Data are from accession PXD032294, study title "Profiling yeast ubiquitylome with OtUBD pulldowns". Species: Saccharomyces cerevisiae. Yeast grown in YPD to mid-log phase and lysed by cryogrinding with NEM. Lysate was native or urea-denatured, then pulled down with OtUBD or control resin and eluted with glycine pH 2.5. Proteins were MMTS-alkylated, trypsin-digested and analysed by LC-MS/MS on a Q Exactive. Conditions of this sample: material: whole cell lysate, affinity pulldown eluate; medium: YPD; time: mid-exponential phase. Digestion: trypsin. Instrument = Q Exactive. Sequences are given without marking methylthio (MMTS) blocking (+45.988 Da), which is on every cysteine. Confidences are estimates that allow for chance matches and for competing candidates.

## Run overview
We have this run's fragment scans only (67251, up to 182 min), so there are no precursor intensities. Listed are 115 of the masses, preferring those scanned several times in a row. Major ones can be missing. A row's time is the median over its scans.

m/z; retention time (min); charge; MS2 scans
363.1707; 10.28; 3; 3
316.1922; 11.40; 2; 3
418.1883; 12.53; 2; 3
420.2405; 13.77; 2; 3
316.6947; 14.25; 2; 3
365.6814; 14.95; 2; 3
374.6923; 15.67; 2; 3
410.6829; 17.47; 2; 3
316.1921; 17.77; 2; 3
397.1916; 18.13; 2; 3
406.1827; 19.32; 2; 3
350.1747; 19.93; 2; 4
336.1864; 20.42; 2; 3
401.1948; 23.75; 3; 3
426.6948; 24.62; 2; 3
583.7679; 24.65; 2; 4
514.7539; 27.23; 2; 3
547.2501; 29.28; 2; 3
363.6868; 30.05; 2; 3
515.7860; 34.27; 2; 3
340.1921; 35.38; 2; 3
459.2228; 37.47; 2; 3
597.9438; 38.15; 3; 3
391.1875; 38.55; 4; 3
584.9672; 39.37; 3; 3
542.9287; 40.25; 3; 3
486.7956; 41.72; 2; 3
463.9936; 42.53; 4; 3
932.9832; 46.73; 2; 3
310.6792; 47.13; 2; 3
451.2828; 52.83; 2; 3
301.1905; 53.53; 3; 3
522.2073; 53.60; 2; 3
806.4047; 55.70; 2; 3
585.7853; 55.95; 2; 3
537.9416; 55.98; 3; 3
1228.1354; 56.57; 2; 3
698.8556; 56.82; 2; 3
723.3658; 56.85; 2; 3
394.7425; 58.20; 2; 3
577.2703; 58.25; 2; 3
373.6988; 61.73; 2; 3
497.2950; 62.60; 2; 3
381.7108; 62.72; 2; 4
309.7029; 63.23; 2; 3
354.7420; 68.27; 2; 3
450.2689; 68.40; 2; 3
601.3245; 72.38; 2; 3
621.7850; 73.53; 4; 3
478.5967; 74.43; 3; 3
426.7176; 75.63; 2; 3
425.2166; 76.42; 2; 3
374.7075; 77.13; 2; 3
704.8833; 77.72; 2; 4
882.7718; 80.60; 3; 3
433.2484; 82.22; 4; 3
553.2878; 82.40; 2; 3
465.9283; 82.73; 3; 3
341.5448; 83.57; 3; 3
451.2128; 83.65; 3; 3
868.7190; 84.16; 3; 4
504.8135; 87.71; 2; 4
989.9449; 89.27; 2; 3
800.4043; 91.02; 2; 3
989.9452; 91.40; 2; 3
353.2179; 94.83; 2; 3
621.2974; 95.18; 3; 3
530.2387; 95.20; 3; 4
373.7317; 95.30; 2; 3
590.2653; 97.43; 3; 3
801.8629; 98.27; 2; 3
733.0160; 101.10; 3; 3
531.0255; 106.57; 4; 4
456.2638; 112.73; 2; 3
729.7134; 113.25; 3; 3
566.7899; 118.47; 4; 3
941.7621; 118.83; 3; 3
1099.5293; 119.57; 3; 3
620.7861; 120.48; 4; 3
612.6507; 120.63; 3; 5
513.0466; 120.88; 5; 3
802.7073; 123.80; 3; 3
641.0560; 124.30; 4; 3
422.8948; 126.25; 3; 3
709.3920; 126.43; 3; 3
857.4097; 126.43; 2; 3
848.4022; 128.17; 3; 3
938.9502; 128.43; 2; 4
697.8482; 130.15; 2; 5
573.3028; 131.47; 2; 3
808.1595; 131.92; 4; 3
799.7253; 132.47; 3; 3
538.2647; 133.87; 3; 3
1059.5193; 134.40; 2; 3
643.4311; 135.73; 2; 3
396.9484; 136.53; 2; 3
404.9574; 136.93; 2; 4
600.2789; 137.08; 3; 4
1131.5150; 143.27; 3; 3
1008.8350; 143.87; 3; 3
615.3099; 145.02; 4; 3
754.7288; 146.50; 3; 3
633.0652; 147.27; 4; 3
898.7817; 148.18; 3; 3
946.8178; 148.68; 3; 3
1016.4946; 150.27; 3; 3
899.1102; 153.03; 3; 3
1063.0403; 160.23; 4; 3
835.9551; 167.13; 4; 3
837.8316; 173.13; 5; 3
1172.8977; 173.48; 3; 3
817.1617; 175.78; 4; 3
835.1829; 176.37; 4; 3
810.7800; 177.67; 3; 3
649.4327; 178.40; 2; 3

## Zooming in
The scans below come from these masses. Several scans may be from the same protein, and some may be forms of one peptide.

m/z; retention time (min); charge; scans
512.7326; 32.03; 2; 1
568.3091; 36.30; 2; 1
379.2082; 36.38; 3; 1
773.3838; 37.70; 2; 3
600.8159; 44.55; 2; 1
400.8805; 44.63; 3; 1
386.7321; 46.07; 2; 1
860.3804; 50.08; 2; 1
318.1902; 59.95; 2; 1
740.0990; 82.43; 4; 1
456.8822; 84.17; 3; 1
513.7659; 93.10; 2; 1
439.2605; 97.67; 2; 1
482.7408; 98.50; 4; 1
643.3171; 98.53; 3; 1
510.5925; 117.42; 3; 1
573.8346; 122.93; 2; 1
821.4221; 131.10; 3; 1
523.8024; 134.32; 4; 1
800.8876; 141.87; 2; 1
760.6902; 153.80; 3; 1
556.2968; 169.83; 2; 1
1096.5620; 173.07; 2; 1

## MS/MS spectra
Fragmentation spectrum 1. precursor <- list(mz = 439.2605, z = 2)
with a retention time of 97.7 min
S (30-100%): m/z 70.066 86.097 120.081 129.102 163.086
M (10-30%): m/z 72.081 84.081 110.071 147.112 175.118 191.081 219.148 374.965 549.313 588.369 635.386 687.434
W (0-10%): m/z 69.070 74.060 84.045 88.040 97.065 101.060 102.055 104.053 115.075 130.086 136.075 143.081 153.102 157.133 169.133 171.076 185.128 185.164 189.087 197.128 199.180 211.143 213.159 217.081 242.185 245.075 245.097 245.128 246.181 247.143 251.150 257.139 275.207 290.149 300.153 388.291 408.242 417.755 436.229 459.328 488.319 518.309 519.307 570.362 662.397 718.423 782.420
Candidates, best first: unassigned

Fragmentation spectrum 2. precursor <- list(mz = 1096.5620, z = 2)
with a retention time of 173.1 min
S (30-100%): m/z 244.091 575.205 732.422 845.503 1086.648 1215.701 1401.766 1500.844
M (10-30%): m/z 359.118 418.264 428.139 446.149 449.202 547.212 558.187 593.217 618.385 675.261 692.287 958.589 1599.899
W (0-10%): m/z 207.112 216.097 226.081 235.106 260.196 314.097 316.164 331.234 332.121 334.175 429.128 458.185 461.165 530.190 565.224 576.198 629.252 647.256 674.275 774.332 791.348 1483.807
Candidates, best first:
1. NEDSFVVWEQIINSLSALK - 0.99
Assigned peaks: 260.196 [y2], 331.234 [y3], 418.264 [y4], 618.385 [y6], 732.422 [y7], 845.503 [y8], 958.589 [y9], 1086.648 [y10], 1215.701 [y11], 1401.766 [y12], 1500.844 [y13], 1599.899 [y14], 244.091 [b2], 359.118 [b3], 446.149 [b4], 593.217 [b5], 692.287 [b6], 791.348 [b7], 1483.807 [y13-NH3], 226.081 [b2-H2O], 428.139 [b4-H2O], 429.128 [b4-NH3], 575.205 [b5-H2O], 674.275 [b6-H2O], 675.261 [b6-NH3], 774.332 [b7-NH3], 216.097 [a2], 565.224 [a5], 207.112 [internal SF-CO], 235.106 [internal SF], 316.164 [internal SFV-H2O], 334.175 [internal SFV], 449.202 [internal DSFV]

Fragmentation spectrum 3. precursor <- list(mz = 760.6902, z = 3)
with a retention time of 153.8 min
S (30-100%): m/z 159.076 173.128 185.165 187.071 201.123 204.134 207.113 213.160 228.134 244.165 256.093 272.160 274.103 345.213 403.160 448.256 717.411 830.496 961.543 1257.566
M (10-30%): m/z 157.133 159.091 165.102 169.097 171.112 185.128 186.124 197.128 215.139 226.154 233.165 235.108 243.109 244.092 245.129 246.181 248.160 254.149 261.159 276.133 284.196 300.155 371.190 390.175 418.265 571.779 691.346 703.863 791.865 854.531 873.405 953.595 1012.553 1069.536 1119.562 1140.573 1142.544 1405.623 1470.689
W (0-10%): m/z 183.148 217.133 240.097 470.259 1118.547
Candidates, best first:
1. DASFLFQNVN(deam)GNCHNLITPK at M+1 - 0.75
Assigned peaks: 244.165 [y2], 345.213 [y3], 1142.544 [y10], 571.779 [y10++], 1257.566 [y11], 1470.689 [y13], 873.405 [y15++], 187.071 [b2], 274.103 [b3], 226.154 [y2-H2O], 256.093 [b3-H2O], 403.160 [b4-H2O], 159.076 [a2], 390.175 [internal FQN]

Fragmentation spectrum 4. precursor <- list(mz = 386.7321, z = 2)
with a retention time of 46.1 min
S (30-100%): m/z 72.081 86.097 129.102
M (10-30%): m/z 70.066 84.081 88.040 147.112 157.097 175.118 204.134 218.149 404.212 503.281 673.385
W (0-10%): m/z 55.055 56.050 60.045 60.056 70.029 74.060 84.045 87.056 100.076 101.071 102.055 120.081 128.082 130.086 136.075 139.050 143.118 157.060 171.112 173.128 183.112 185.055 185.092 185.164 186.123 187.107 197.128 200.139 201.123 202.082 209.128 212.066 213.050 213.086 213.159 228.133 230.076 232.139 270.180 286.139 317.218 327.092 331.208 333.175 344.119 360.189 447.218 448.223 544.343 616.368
Candidates, best first:
1. VGLVADAK - 0.99
Assigned peaks: 147.112 [y1], 218.149 [y2], 333.175 [y3], 404.212 [y4], 503.281 [y5], 616.368 [y6], 673.385 [y7], 157.097 [b2], 270.180 [b3], 130.086 [y1-NH3], 200.139 [y2-H2O], 201.123 [y2-NH3], 129.102 [a2], 143.118 [internal GL-CO], 171.112 [internal GL], 185.164 [internal LV-CO], 213.159 [internal LV], 286.139 [internal VAD], 72.081 [imm. V], 84.081 [imm. K-NH3], 86.097 [imm. L/I], 88.040 [imm. D]

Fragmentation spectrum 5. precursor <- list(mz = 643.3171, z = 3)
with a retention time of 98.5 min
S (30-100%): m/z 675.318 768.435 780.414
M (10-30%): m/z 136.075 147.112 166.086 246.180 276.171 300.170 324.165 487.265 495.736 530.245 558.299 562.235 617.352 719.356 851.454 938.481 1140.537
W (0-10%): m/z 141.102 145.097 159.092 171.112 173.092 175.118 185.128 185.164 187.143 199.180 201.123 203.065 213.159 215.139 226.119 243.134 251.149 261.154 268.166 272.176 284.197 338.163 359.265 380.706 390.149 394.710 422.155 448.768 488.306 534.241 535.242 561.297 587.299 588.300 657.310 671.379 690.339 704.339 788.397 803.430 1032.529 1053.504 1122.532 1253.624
Candidates, best first:
1. ATDHHLLSDSAYEELVK - 0.99
Assigned peaks: 147.112 [y1], 246.180 [y2], 359.265 [y3], 488.306 [y4], 617.352 [y5], 780.414 [y6], 851.454 [y7], 938.481 [y8], 1053.504 [y9], 1140.537 [y10], 1253.624 [y11], 173.092 [b2], 562.235 [b5], 675.318 [b6], 338.163 [b6++], 788.397 [b7], 394.710 [b7++], 495.736 [b9++], 300.170 [y5-H2O++], 1122.532 [y10-H2O], 657.310 [b6-H2O], 530.245 [b10-H2O++], 145.097 [a2], 534.241 [a5], 185.164 [internal LV-CO], 201.123 [internal LS], 203.065 [internal SD], 213.159 [internal LV], 215.139 [internal EL-CO], 243.134 [internal EL], 251.149 [internal HL], 390.149 [internal DHH], 422.155 [internal YEE], 535.242 [internal YEEL], 136.075 [imm. Y]

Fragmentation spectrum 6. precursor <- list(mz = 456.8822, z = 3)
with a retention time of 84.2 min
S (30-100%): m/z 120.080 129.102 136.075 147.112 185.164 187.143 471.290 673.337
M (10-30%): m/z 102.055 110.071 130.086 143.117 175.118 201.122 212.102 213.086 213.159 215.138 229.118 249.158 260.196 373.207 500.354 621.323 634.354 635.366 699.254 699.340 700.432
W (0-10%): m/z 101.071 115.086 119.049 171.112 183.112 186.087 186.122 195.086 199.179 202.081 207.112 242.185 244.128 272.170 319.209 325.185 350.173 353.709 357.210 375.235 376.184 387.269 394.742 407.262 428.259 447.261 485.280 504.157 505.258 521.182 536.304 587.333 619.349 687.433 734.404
Candidates, best first:
1. CKENPDVEFLK at M+1 - 0.90
Assigned peaks: 147.112 [y1], 260.196 [y2], 407.262 [y3], 536.304 [y4], 635.366 [y5], 521.182 [b4], 129.102 [y1-H2O], 130.086 [y1-NH3], 242.185 [y2-H2O], 504.157 [b4-NH3], 102.055 [imm. E], 120.080 [imm. F]

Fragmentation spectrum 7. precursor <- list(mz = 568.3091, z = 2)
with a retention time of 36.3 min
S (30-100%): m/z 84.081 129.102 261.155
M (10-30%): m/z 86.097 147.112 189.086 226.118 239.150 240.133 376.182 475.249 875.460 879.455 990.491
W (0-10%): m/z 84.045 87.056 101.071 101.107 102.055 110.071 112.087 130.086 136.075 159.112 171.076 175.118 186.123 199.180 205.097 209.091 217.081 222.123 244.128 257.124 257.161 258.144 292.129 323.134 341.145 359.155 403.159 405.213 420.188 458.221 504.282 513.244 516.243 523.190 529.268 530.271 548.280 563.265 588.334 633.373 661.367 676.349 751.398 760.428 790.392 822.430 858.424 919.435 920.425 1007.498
Candidates, best first:
1. KQGAYIVDNK - 0.99
Assigned peaks: 147.112 [y1], 261.155 [y2], 376.182 [y3], 475.249 [y4], 588.334 [y5], 751.398 [y6], 822.430 [y7], 879.455 [y8], 257.161 [b2], 548.280 [b5], 661.367 [b6], 760.428 [b7], 875.460 [b8], 129.102 [y1-H2O], 130.086 [y1-NH3], 244.128 [y2-NH3], 359.155 [y3-NH3], 458.221 [y4-NH3], 990.491 [y9-NH3], 239.150 [b2-H2O], 240.133 [b2-NH3], 530.271 [b5-H2O], 858.424 [b8-NH3], 101.107 [a1], 633.373 [a6], 257.124 [internal QGA], 292.129 [internal GAY], 405.213 [internal GAYI], 420.188 [internal QGAY], 84.045 [imm. Q-NH3], 84.081 [imm. K-NH3], 86.097 [imm. L/I], 87.056 [imm. N], 101.071 [imm. Q], 136.075 [imm. Y]

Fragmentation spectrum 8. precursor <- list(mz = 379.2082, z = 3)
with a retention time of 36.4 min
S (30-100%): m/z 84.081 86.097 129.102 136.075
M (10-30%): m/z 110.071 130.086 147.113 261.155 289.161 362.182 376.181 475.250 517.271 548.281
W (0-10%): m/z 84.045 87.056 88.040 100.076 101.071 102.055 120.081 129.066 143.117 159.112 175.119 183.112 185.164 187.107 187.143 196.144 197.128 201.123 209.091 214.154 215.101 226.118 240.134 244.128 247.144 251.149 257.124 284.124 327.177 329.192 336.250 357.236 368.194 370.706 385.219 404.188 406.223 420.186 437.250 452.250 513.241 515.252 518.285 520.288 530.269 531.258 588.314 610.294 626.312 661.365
Same neutral mass as scan 7, in a different charge state and at about the same time. Recurring here: that scan's b5, b6, y1, y2, y3 and y4.
Candidates, best first:
1. KQGAYIVDNK - 0.99
Assigned peaks: 147.113 [y1], 261.155 [y2], 376.181 [y3], 475.250 [y4], 385.219 [b4], 548.281 [b5], 661.365 [b6], 129.102 [y1-H2O], 130.086 [y1-NH3], 244.128 [y2-NH3], 240.134 [b2-NH3], 120.081 [b2-H2O++], 368.194 [b4-NH3], 530.269 [b5-H2O], 531.258 [b5-NH3], 520.288 [a5], 129.066 [internal GA], 187.107 [internal VD-CO], 215.101 [internal VD], 257.124 [internal QGA], 420.186 [internal QGAY], 84.045 [imm. Q-NH3], 84.081 [imm. K-NH3], 86.097 [imm. L/I], 87.056 [imm. N], 88.040 [imm. D], 101.071 [imm. Q], 136.075 [imm. Y]

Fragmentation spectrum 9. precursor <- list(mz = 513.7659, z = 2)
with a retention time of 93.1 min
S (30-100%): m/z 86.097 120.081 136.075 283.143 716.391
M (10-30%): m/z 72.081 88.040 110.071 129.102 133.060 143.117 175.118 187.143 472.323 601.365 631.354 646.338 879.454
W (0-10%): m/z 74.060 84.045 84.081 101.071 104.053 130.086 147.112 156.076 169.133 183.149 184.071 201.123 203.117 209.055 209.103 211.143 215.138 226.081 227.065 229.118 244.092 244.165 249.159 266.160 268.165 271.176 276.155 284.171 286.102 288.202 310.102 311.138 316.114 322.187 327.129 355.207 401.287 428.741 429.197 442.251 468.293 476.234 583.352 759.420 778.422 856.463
Candidates, best first:
1. FYDEALIR - 0.99
Assigned peaks: 175.118 [y1], 288.202 [y2], 401.287 [y3], 472.323 [y4], 601.365 [y5], 716.391 [y6], 879.454 [y7], 311.138 [b2], 271.176 [y2-NH3], 583.352 [y5-H2O], 283.143 [a2], 316.114 [internal DEA], 429.197 [internal DEAL], 84.045 [imm. E-H2O], 86.097 [imm. L/I], 88.040 [imm. D], 120.081 [imm. F], 136.075 [imm. Y]

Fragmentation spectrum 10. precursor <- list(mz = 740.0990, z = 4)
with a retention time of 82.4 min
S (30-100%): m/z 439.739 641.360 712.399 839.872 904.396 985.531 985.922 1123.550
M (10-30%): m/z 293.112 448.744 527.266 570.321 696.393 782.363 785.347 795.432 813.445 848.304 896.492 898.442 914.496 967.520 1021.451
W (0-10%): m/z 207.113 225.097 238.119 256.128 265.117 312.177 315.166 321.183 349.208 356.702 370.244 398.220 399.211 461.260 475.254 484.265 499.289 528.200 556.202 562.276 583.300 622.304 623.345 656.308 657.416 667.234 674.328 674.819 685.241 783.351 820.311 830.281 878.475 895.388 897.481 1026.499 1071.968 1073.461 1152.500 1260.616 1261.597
Candidates, best first:
1. KGLAEAAATTAYEDSESHPQIEEQSHR at M+2 - 0.99
Assigned peaks: 312.177 [y2], 399.211 [y3], 527.266 [y4], 656.308 [y5], 785.347 [y6], 898.442 [y7], 1026.499 [y8], 1123.550 [y9], 562.276 [y9++], 1260.616 [y10], 674.328 [y11++], 782.363 [y13++], 839.872 [y14++], 904.396 [y15++], 985.922 [y16++], 1021.451 [y17++], 1071.968 [y18++], 370.244 [b4], 499.289 [b5], 570.321 [b6], 641.360 [b7], 321.183 [b7++], 712.399 [b8], 356.702 [b8++], 813.445 [b9], 914.496 [b10], 985.531 [b11], 622.304 [y10-NH3++], 895.388 [y15-H2O++], 623.345 [b7-H2O], 795.432 [b9-H2O], 398.220 [b9-H2O++], 896.492 [b10-H2O], 897.481 [b10-NH3], 448.744 [b10-H2O++], 967.520 [b11-H2O], 484.265 [b11-H2O++], 225.097 [internal SH], 265.117 [internal YE-CO], 293.112 [internal YE], 315.166 [internal AAAT]

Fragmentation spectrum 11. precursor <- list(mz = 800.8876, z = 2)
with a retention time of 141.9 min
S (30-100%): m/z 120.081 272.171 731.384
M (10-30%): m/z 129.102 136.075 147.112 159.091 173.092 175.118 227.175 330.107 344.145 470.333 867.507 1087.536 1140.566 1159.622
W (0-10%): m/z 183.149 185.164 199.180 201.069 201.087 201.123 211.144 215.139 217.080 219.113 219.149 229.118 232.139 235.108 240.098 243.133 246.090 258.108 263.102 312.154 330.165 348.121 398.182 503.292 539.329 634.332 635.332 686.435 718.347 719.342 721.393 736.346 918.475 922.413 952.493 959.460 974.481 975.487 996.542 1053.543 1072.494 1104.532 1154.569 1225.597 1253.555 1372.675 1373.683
Candidates, best first:
1. MSELSTSFAFIDPR - 0.90
Assigned peaks: 175.118 [y1], 272.171 [y2], 952.493 [y8], 1053.543 [y9], 1140.566 [y10], 348.121 [b3], 201.069 [b2-H2O], 312.154 [internal SEL-H2O], 330.165 [internal SEL], 120.081 [imm. F]
Probable second peptide in the scan: IDDVYEPWNPLIK/2 at m/z 801.42, with 147.112 [y1], 229.118 [b2], 344.145 [b3], 470.333 [y4], 867.507 [y7], 996.542 [y8]

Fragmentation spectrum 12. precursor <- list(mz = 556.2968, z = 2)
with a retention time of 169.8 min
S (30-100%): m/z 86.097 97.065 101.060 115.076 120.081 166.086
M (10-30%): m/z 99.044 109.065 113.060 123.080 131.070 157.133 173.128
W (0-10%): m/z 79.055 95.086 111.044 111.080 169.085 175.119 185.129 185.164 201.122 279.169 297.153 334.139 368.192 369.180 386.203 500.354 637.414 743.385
Candidates, best first: not identified

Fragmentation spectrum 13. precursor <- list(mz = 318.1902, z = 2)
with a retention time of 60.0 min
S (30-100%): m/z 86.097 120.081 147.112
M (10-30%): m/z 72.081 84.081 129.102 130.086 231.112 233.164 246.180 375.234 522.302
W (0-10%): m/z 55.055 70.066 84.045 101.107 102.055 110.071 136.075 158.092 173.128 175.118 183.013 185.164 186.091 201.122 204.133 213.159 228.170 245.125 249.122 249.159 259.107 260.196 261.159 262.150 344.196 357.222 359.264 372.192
Candidates, best first: none found

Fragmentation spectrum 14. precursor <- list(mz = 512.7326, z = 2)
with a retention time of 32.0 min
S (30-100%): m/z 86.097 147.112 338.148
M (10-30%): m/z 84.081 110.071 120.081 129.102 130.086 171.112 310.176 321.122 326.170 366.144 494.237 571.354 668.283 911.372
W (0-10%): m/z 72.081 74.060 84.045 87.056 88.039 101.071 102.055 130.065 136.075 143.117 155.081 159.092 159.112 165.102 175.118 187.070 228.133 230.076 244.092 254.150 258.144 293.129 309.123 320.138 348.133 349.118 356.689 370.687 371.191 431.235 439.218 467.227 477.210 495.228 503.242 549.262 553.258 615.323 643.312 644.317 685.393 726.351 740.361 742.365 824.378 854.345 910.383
Candidates, best first:
1. LGGEN(deam)NYEK - 0.95
Assigned peaks: 147.112 [y1], 439.218 [y3], 553.258 [y4], 668.283 [y5], 854.345 [y7], 911.372 [y8], 171.112 [b2], 228.133 [b3], 129.102 [y1-H2O], 130.086 [y1-NH3], 258.144 [y2-H2O], 143.117 [a2], 244.092 [internal GGE], 84.045 [imm. E-H2O], 84.081 [imm. K-NH3], 86.097 [imm. L/I], 87.056 [imm. N], 102.055 [imm. E], 136.075 [imm. Y]

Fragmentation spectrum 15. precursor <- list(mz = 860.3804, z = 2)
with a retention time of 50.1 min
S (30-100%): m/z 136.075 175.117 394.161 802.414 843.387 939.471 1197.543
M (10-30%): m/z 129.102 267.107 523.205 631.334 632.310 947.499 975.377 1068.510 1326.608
Candidates, best first:
1. (ac)-STYEEEHGIQQNSR - 0.99
Assigned peaks: 175.117 [y1], 632.310 [y5], 802.414 [y7], 939.471 [y8], 1068.510 [y9], 1197.543 [y10], 1326.608 [y11], 394.161 [b3], 523.205 [b4], 975.377 [b8], 267.107 [internal EH], 136.075 [imm. Y]

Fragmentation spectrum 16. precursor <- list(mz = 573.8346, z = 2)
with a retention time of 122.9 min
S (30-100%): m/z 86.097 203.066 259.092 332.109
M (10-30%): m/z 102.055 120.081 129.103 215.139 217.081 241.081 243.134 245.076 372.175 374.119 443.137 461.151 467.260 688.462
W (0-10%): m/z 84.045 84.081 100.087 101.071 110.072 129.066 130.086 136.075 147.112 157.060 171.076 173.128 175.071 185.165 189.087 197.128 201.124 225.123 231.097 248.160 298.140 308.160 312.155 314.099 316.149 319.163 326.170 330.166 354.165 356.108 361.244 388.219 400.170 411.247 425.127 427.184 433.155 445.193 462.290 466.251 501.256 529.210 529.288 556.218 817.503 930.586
Candidates, best first:
1. TDLEILTLTK - 0.99
Assigned peaks: 147.112 [y1], 248.160 [y2], 361.244 [y3], 462.290 [y4], 688.462 [y6], 817.503 [y7], 930.586 [y8], 217.081 [b2], 330.166 [b3], 129.103 [y1-H2O], 130.086 [y1-NH3], 312.155 [b3-H2O], 189.087 [a2], 84.045 [imm. E-H2O], 84.081 [imm. K-NH3], 86.097 [imm. L/I], 102.055 [imm. E]

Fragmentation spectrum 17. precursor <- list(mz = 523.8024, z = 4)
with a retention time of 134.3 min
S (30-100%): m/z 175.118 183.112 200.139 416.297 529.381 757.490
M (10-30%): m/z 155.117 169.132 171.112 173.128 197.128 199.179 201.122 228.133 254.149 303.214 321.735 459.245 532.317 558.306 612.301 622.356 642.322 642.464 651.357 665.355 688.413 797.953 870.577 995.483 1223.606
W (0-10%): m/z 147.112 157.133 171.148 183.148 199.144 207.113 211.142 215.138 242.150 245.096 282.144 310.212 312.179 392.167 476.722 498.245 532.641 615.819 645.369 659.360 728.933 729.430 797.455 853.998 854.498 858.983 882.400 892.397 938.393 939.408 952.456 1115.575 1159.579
Candidates, best first:
1. NISAIHDRDSLIDIILKR - 0.99
Assigned peaks: 175.118 [y1], 303.214 [y2], 416.297 [y3], 529.381 [y4], 642.464 [y5], 321.735 [y5++], 757.490 [y6], 870.577 [y7], 728.933 [y12++], 797.455 [y13++], 853.998 [y14++], 622.356 [y16+++], 228.133 [b2], 200.139 [a2], 173.128 [internal IS-CO], 183.112 [internal IS-H2O], 201.122 [internal IS], 729.430 [y12++ isotope], 854.498 [y14++ isotope]

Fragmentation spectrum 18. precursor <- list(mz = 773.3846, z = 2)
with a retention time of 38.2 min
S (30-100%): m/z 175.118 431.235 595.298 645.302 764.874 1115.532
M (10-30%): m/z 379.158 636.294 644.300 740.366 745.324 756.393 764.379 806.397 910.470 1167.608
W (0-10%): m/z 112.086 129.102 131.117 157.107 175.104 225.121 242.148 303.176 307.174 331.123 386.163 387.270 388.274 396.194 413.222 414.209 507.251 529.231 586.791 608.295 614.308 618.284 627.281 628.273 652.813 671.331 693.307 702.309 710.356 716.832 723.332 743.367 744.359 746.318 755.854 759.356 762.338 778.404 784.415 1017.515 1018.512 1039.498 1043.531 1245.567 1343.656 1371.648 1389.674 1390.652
Candidates, best first: not identified

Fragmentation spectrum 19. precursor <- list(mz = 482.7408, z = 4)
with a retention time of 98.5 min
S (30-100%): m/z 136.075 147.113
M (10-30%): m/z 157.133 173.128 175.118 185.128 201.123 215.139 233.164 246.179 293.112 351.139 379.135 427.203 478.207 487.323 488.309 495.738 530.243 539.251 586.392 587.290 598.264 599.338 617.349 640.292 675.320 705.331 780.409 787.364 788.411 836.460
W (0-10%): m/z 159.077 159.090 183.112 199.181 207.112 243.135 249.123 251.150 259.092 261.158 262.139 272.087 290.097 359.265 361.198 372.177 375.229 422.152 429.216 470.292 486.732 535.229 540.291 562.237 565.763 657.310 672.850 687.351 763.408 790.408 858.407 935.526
The same neutral mass as scan 5, at another charge and at about the same time. The peaks in common include that scan's b7, b9++, y1, y2, y3, y4, y5 and y6.
Candidates, best first:
1. ATDHHLLSDSAYEELVK - 0.99
Assigned peaks: 147.113 [y1], 246.179 [y2], 359.265 [y3], 488.309 [y4], 617.349 [y5], 780.409 [y6], 562.237 [b5], 675.320 [b6], 788.411 [b7], 495.738 [b9++], 539.251 [b10++], 470.292 [y4-H2O], 599.338 [y5-H2O], 657.310 [b6-H2O], 429.216 [b8-H2O++], 486.732 [b9-H2O++], 530.243 [b10-H2O++], 565.763 [b11-H2O++], 159.077 [internal SA], 173.128 [internal LS-CO], 183.112 [internal LS-H2O], 201.123 [internal LS], 215.139 [internal EL-CO], 243.135 [internal EL], 251.150 [internal HL], 259.092 [internal EE], 272.087 [internal SDS-H2O], 290.097 [internal SDS], 293.112 [internal YE], 372.177 [internal EEL], 422.152 [internal YEE], 136.075 [imm. Y]

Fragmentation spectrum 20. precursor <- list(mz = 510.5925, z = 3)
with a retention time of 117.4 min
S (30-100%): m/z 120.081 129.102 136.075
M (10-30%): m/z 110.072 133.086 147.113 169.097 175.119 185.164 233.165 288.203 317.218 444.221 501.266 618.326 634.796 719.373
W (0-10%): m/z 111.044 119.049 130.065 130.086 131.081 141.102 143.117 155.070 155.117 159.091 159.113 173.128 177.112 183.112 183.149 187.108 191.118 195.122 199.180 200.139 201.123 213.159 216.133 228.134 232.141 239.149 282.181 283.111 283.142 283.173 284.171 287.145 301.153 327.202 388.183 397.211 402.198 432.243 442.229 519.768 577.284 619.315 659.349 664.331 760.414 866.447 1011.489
Candidates, best first:
1. SKADVYFTWDGIK - 0.99
Assigned peaks: 147.113 [y1], 317.218 [y3], 159.113 [y3++], 432.243 [y4], 618.326 [y5], 719.373 [y6], 866.447 [y7], 216.133 [b2], 402.198 [b4], 501.266 [b5], 664.331 [b6], 129.102 [y1-H2O], 130.086 [y1-NH3], 301.153 [y5-NH3++], 1011.489 [y8-H2O], 200.139 [internal KA], 120.081 [imm. F], 136.075 [imm. Y], 159.091 [imm. W]

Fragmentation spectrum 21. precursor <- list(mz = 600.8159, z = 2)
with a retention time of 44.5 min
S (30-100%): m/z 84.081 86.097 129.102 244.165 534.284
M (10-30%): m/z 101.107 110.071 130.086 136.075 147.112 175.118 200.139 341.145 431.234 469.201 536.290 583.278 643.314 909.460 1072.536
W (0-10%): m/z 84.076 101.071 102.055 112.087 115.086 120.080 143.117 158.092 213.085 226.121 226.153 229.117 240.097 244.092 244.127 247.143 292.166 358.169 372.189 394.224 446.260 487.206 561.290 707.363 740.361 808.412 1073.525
Candidates, best first:
1. KYTTFNTTPK - 0.99
Assigned peaks: 147.112 [y1], 244.165 [y2], 446.260 [y4], 707.363 [y6], 808.412 [y7], 909.460 [y8], 1072.536 [y9], 292.166 [b2], 129.102 [y1-H2O], 130.086 [y1-NH3], 226.153 [y2-H2O], 101.107 [a1], 84.081 [imm. K-NH3], 120.080 [imm. F], 136.075 [imm. Y]

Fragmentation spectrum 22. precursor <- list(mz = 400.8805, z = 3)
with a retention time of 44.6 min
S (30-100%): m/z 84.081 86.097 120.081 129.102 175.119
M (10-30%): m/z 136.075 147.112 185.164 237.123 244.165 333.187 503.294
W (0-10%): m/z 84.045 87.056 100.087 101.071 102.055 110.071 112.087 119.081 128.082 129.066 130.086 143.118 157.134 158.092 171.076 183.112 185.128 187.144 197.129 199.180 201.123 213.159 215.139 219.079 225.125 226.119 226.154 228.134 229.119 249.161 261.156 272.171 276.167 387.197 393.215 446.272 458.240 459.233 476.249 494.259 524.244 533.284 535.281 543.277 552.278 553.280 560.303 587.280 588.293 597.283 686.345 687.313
Candidates, best first:
1. KYTTFNTTPK - 0.99
Assigned peaks: 147.112 [y1], 244.165 [y2], 560.303 [y5], 393.215 [b3], 494.259 [b4], 129.102 [y1-H2O], 130.086 [y1-NH3], 226.154 [y2-H2O], 543.277 [y5-NH3], 476.249 [b4-H2O], 84.081 [imm. K-NH3], 87.056 [imm. N], 120.081 [imm. F], 136.075 [imm. Y]

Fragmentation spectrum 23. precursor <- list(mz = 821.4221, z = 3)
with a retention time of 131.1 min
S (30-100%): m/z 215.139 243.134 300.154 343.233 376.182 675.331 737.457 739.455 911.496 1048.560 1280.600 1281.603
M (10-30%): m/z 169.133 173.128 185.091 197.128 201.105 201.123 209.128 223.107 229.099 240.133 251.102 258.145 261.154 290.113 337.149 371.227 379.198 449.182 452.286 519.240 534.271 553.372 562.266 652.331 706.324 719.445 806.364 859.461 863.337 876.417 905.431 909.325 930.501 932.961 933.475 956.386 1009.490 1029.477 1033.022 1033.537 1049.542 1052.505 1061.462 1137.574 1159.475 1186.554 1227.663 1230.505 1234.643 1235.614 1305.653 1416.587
Candidates, best first:
1. YSELEKEVEQPSLAYLVEHAK - 0.60
Assigned peaks: 859.461 [y7], 930.501 [y8], 1227.663 [y11], 251.102 [b2], 201.123 [y2-NH3], 1033.537 [y18-NH3++], 223.107 [a2]

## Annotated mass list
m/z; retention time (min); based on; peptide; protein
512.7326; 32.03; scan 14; LGGEN(deam)NYEK; AAP1
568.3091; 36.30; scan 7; KQGAYIVDNK; CHS3
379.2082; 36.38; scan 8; KQGAYIVDNK; CHS3
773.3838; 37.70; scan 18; not assigned; -
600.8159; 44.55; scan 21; KYTTFNTTPK; AAP1
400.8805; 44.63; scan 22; KYTTFNTTPK; AAP1
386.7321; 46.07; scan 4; VGLVADAK; AAP1
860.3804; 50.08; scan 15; (ac)-STYEEEHGIQQNSR; YBR062C
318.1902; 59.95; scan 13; not assigned; -
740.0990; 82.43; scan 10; KGLAEAAATTAYEDSESHPQIEEQSHR at M+2; NUM1
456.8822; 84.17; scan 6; CKENPDVEFLK at M+1; NUM1
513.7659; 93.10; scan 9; FYDEALIR; CGI121
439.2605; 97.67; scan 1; not assigned; -
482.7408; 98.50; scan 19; ATDHHLLSDSAYEELVK; NUM1
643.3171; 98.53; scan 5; ATDHHLLSDSAYEELVK; NUM1
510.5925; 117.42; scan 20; SKADVYFTWDGIK; CHS3
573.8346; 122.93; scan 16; TDLEILTLTK; NUM1
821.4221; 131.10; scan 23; YSELEKEVEQPSLAYLVEHAK (uncertain); NUM1, if the peptide is right
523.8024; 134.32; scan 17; NISAIHDRDSLIDIILKR; HPR1
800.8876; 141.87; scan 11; MSELSTSFAFIDPR; CGI121
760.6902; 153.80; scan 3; DASFLFQNVN(deam)GNCHNLITPK at M+1 (uncertain); CHS3, if the peptide is right
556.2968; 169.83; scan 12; not assigned; -
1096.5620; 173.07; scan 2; NEDSFVVWEQIINSLSALK; AAP1

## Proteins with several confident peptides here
- Scans 2, 4, 14, 21 and 22: 4 peptides of Alanine/arginine aminopeptidase (AAP1, P37898). These scans cover residues 180-189, 553-560, 582-600 and 694-702 of its 856 residues.
- Scans 5, 6, 10, 16 and 19: 4 peptides of Nuclear migration protein NUM1 (NUM1, Q00402). These scans cover residues 200-209, 756-766, 810-826 and 2478-2504 of its 2748 residues. Scan 23 may belong here too.
- Scans 7, 8 and 20: 2 peptides of Chitin synthase 3 (CHS3, P29465). These scans cover residues 358-370 and 483-492 of its 1165 residues. Scan 3 may belong here too.
- Scans 9 and 11: 2 peptides of EKC/KEOPS complex subunit CGI121 (CGI121, Q03705). These scans cover residues 32-45 and 144-151 of its 181 residues.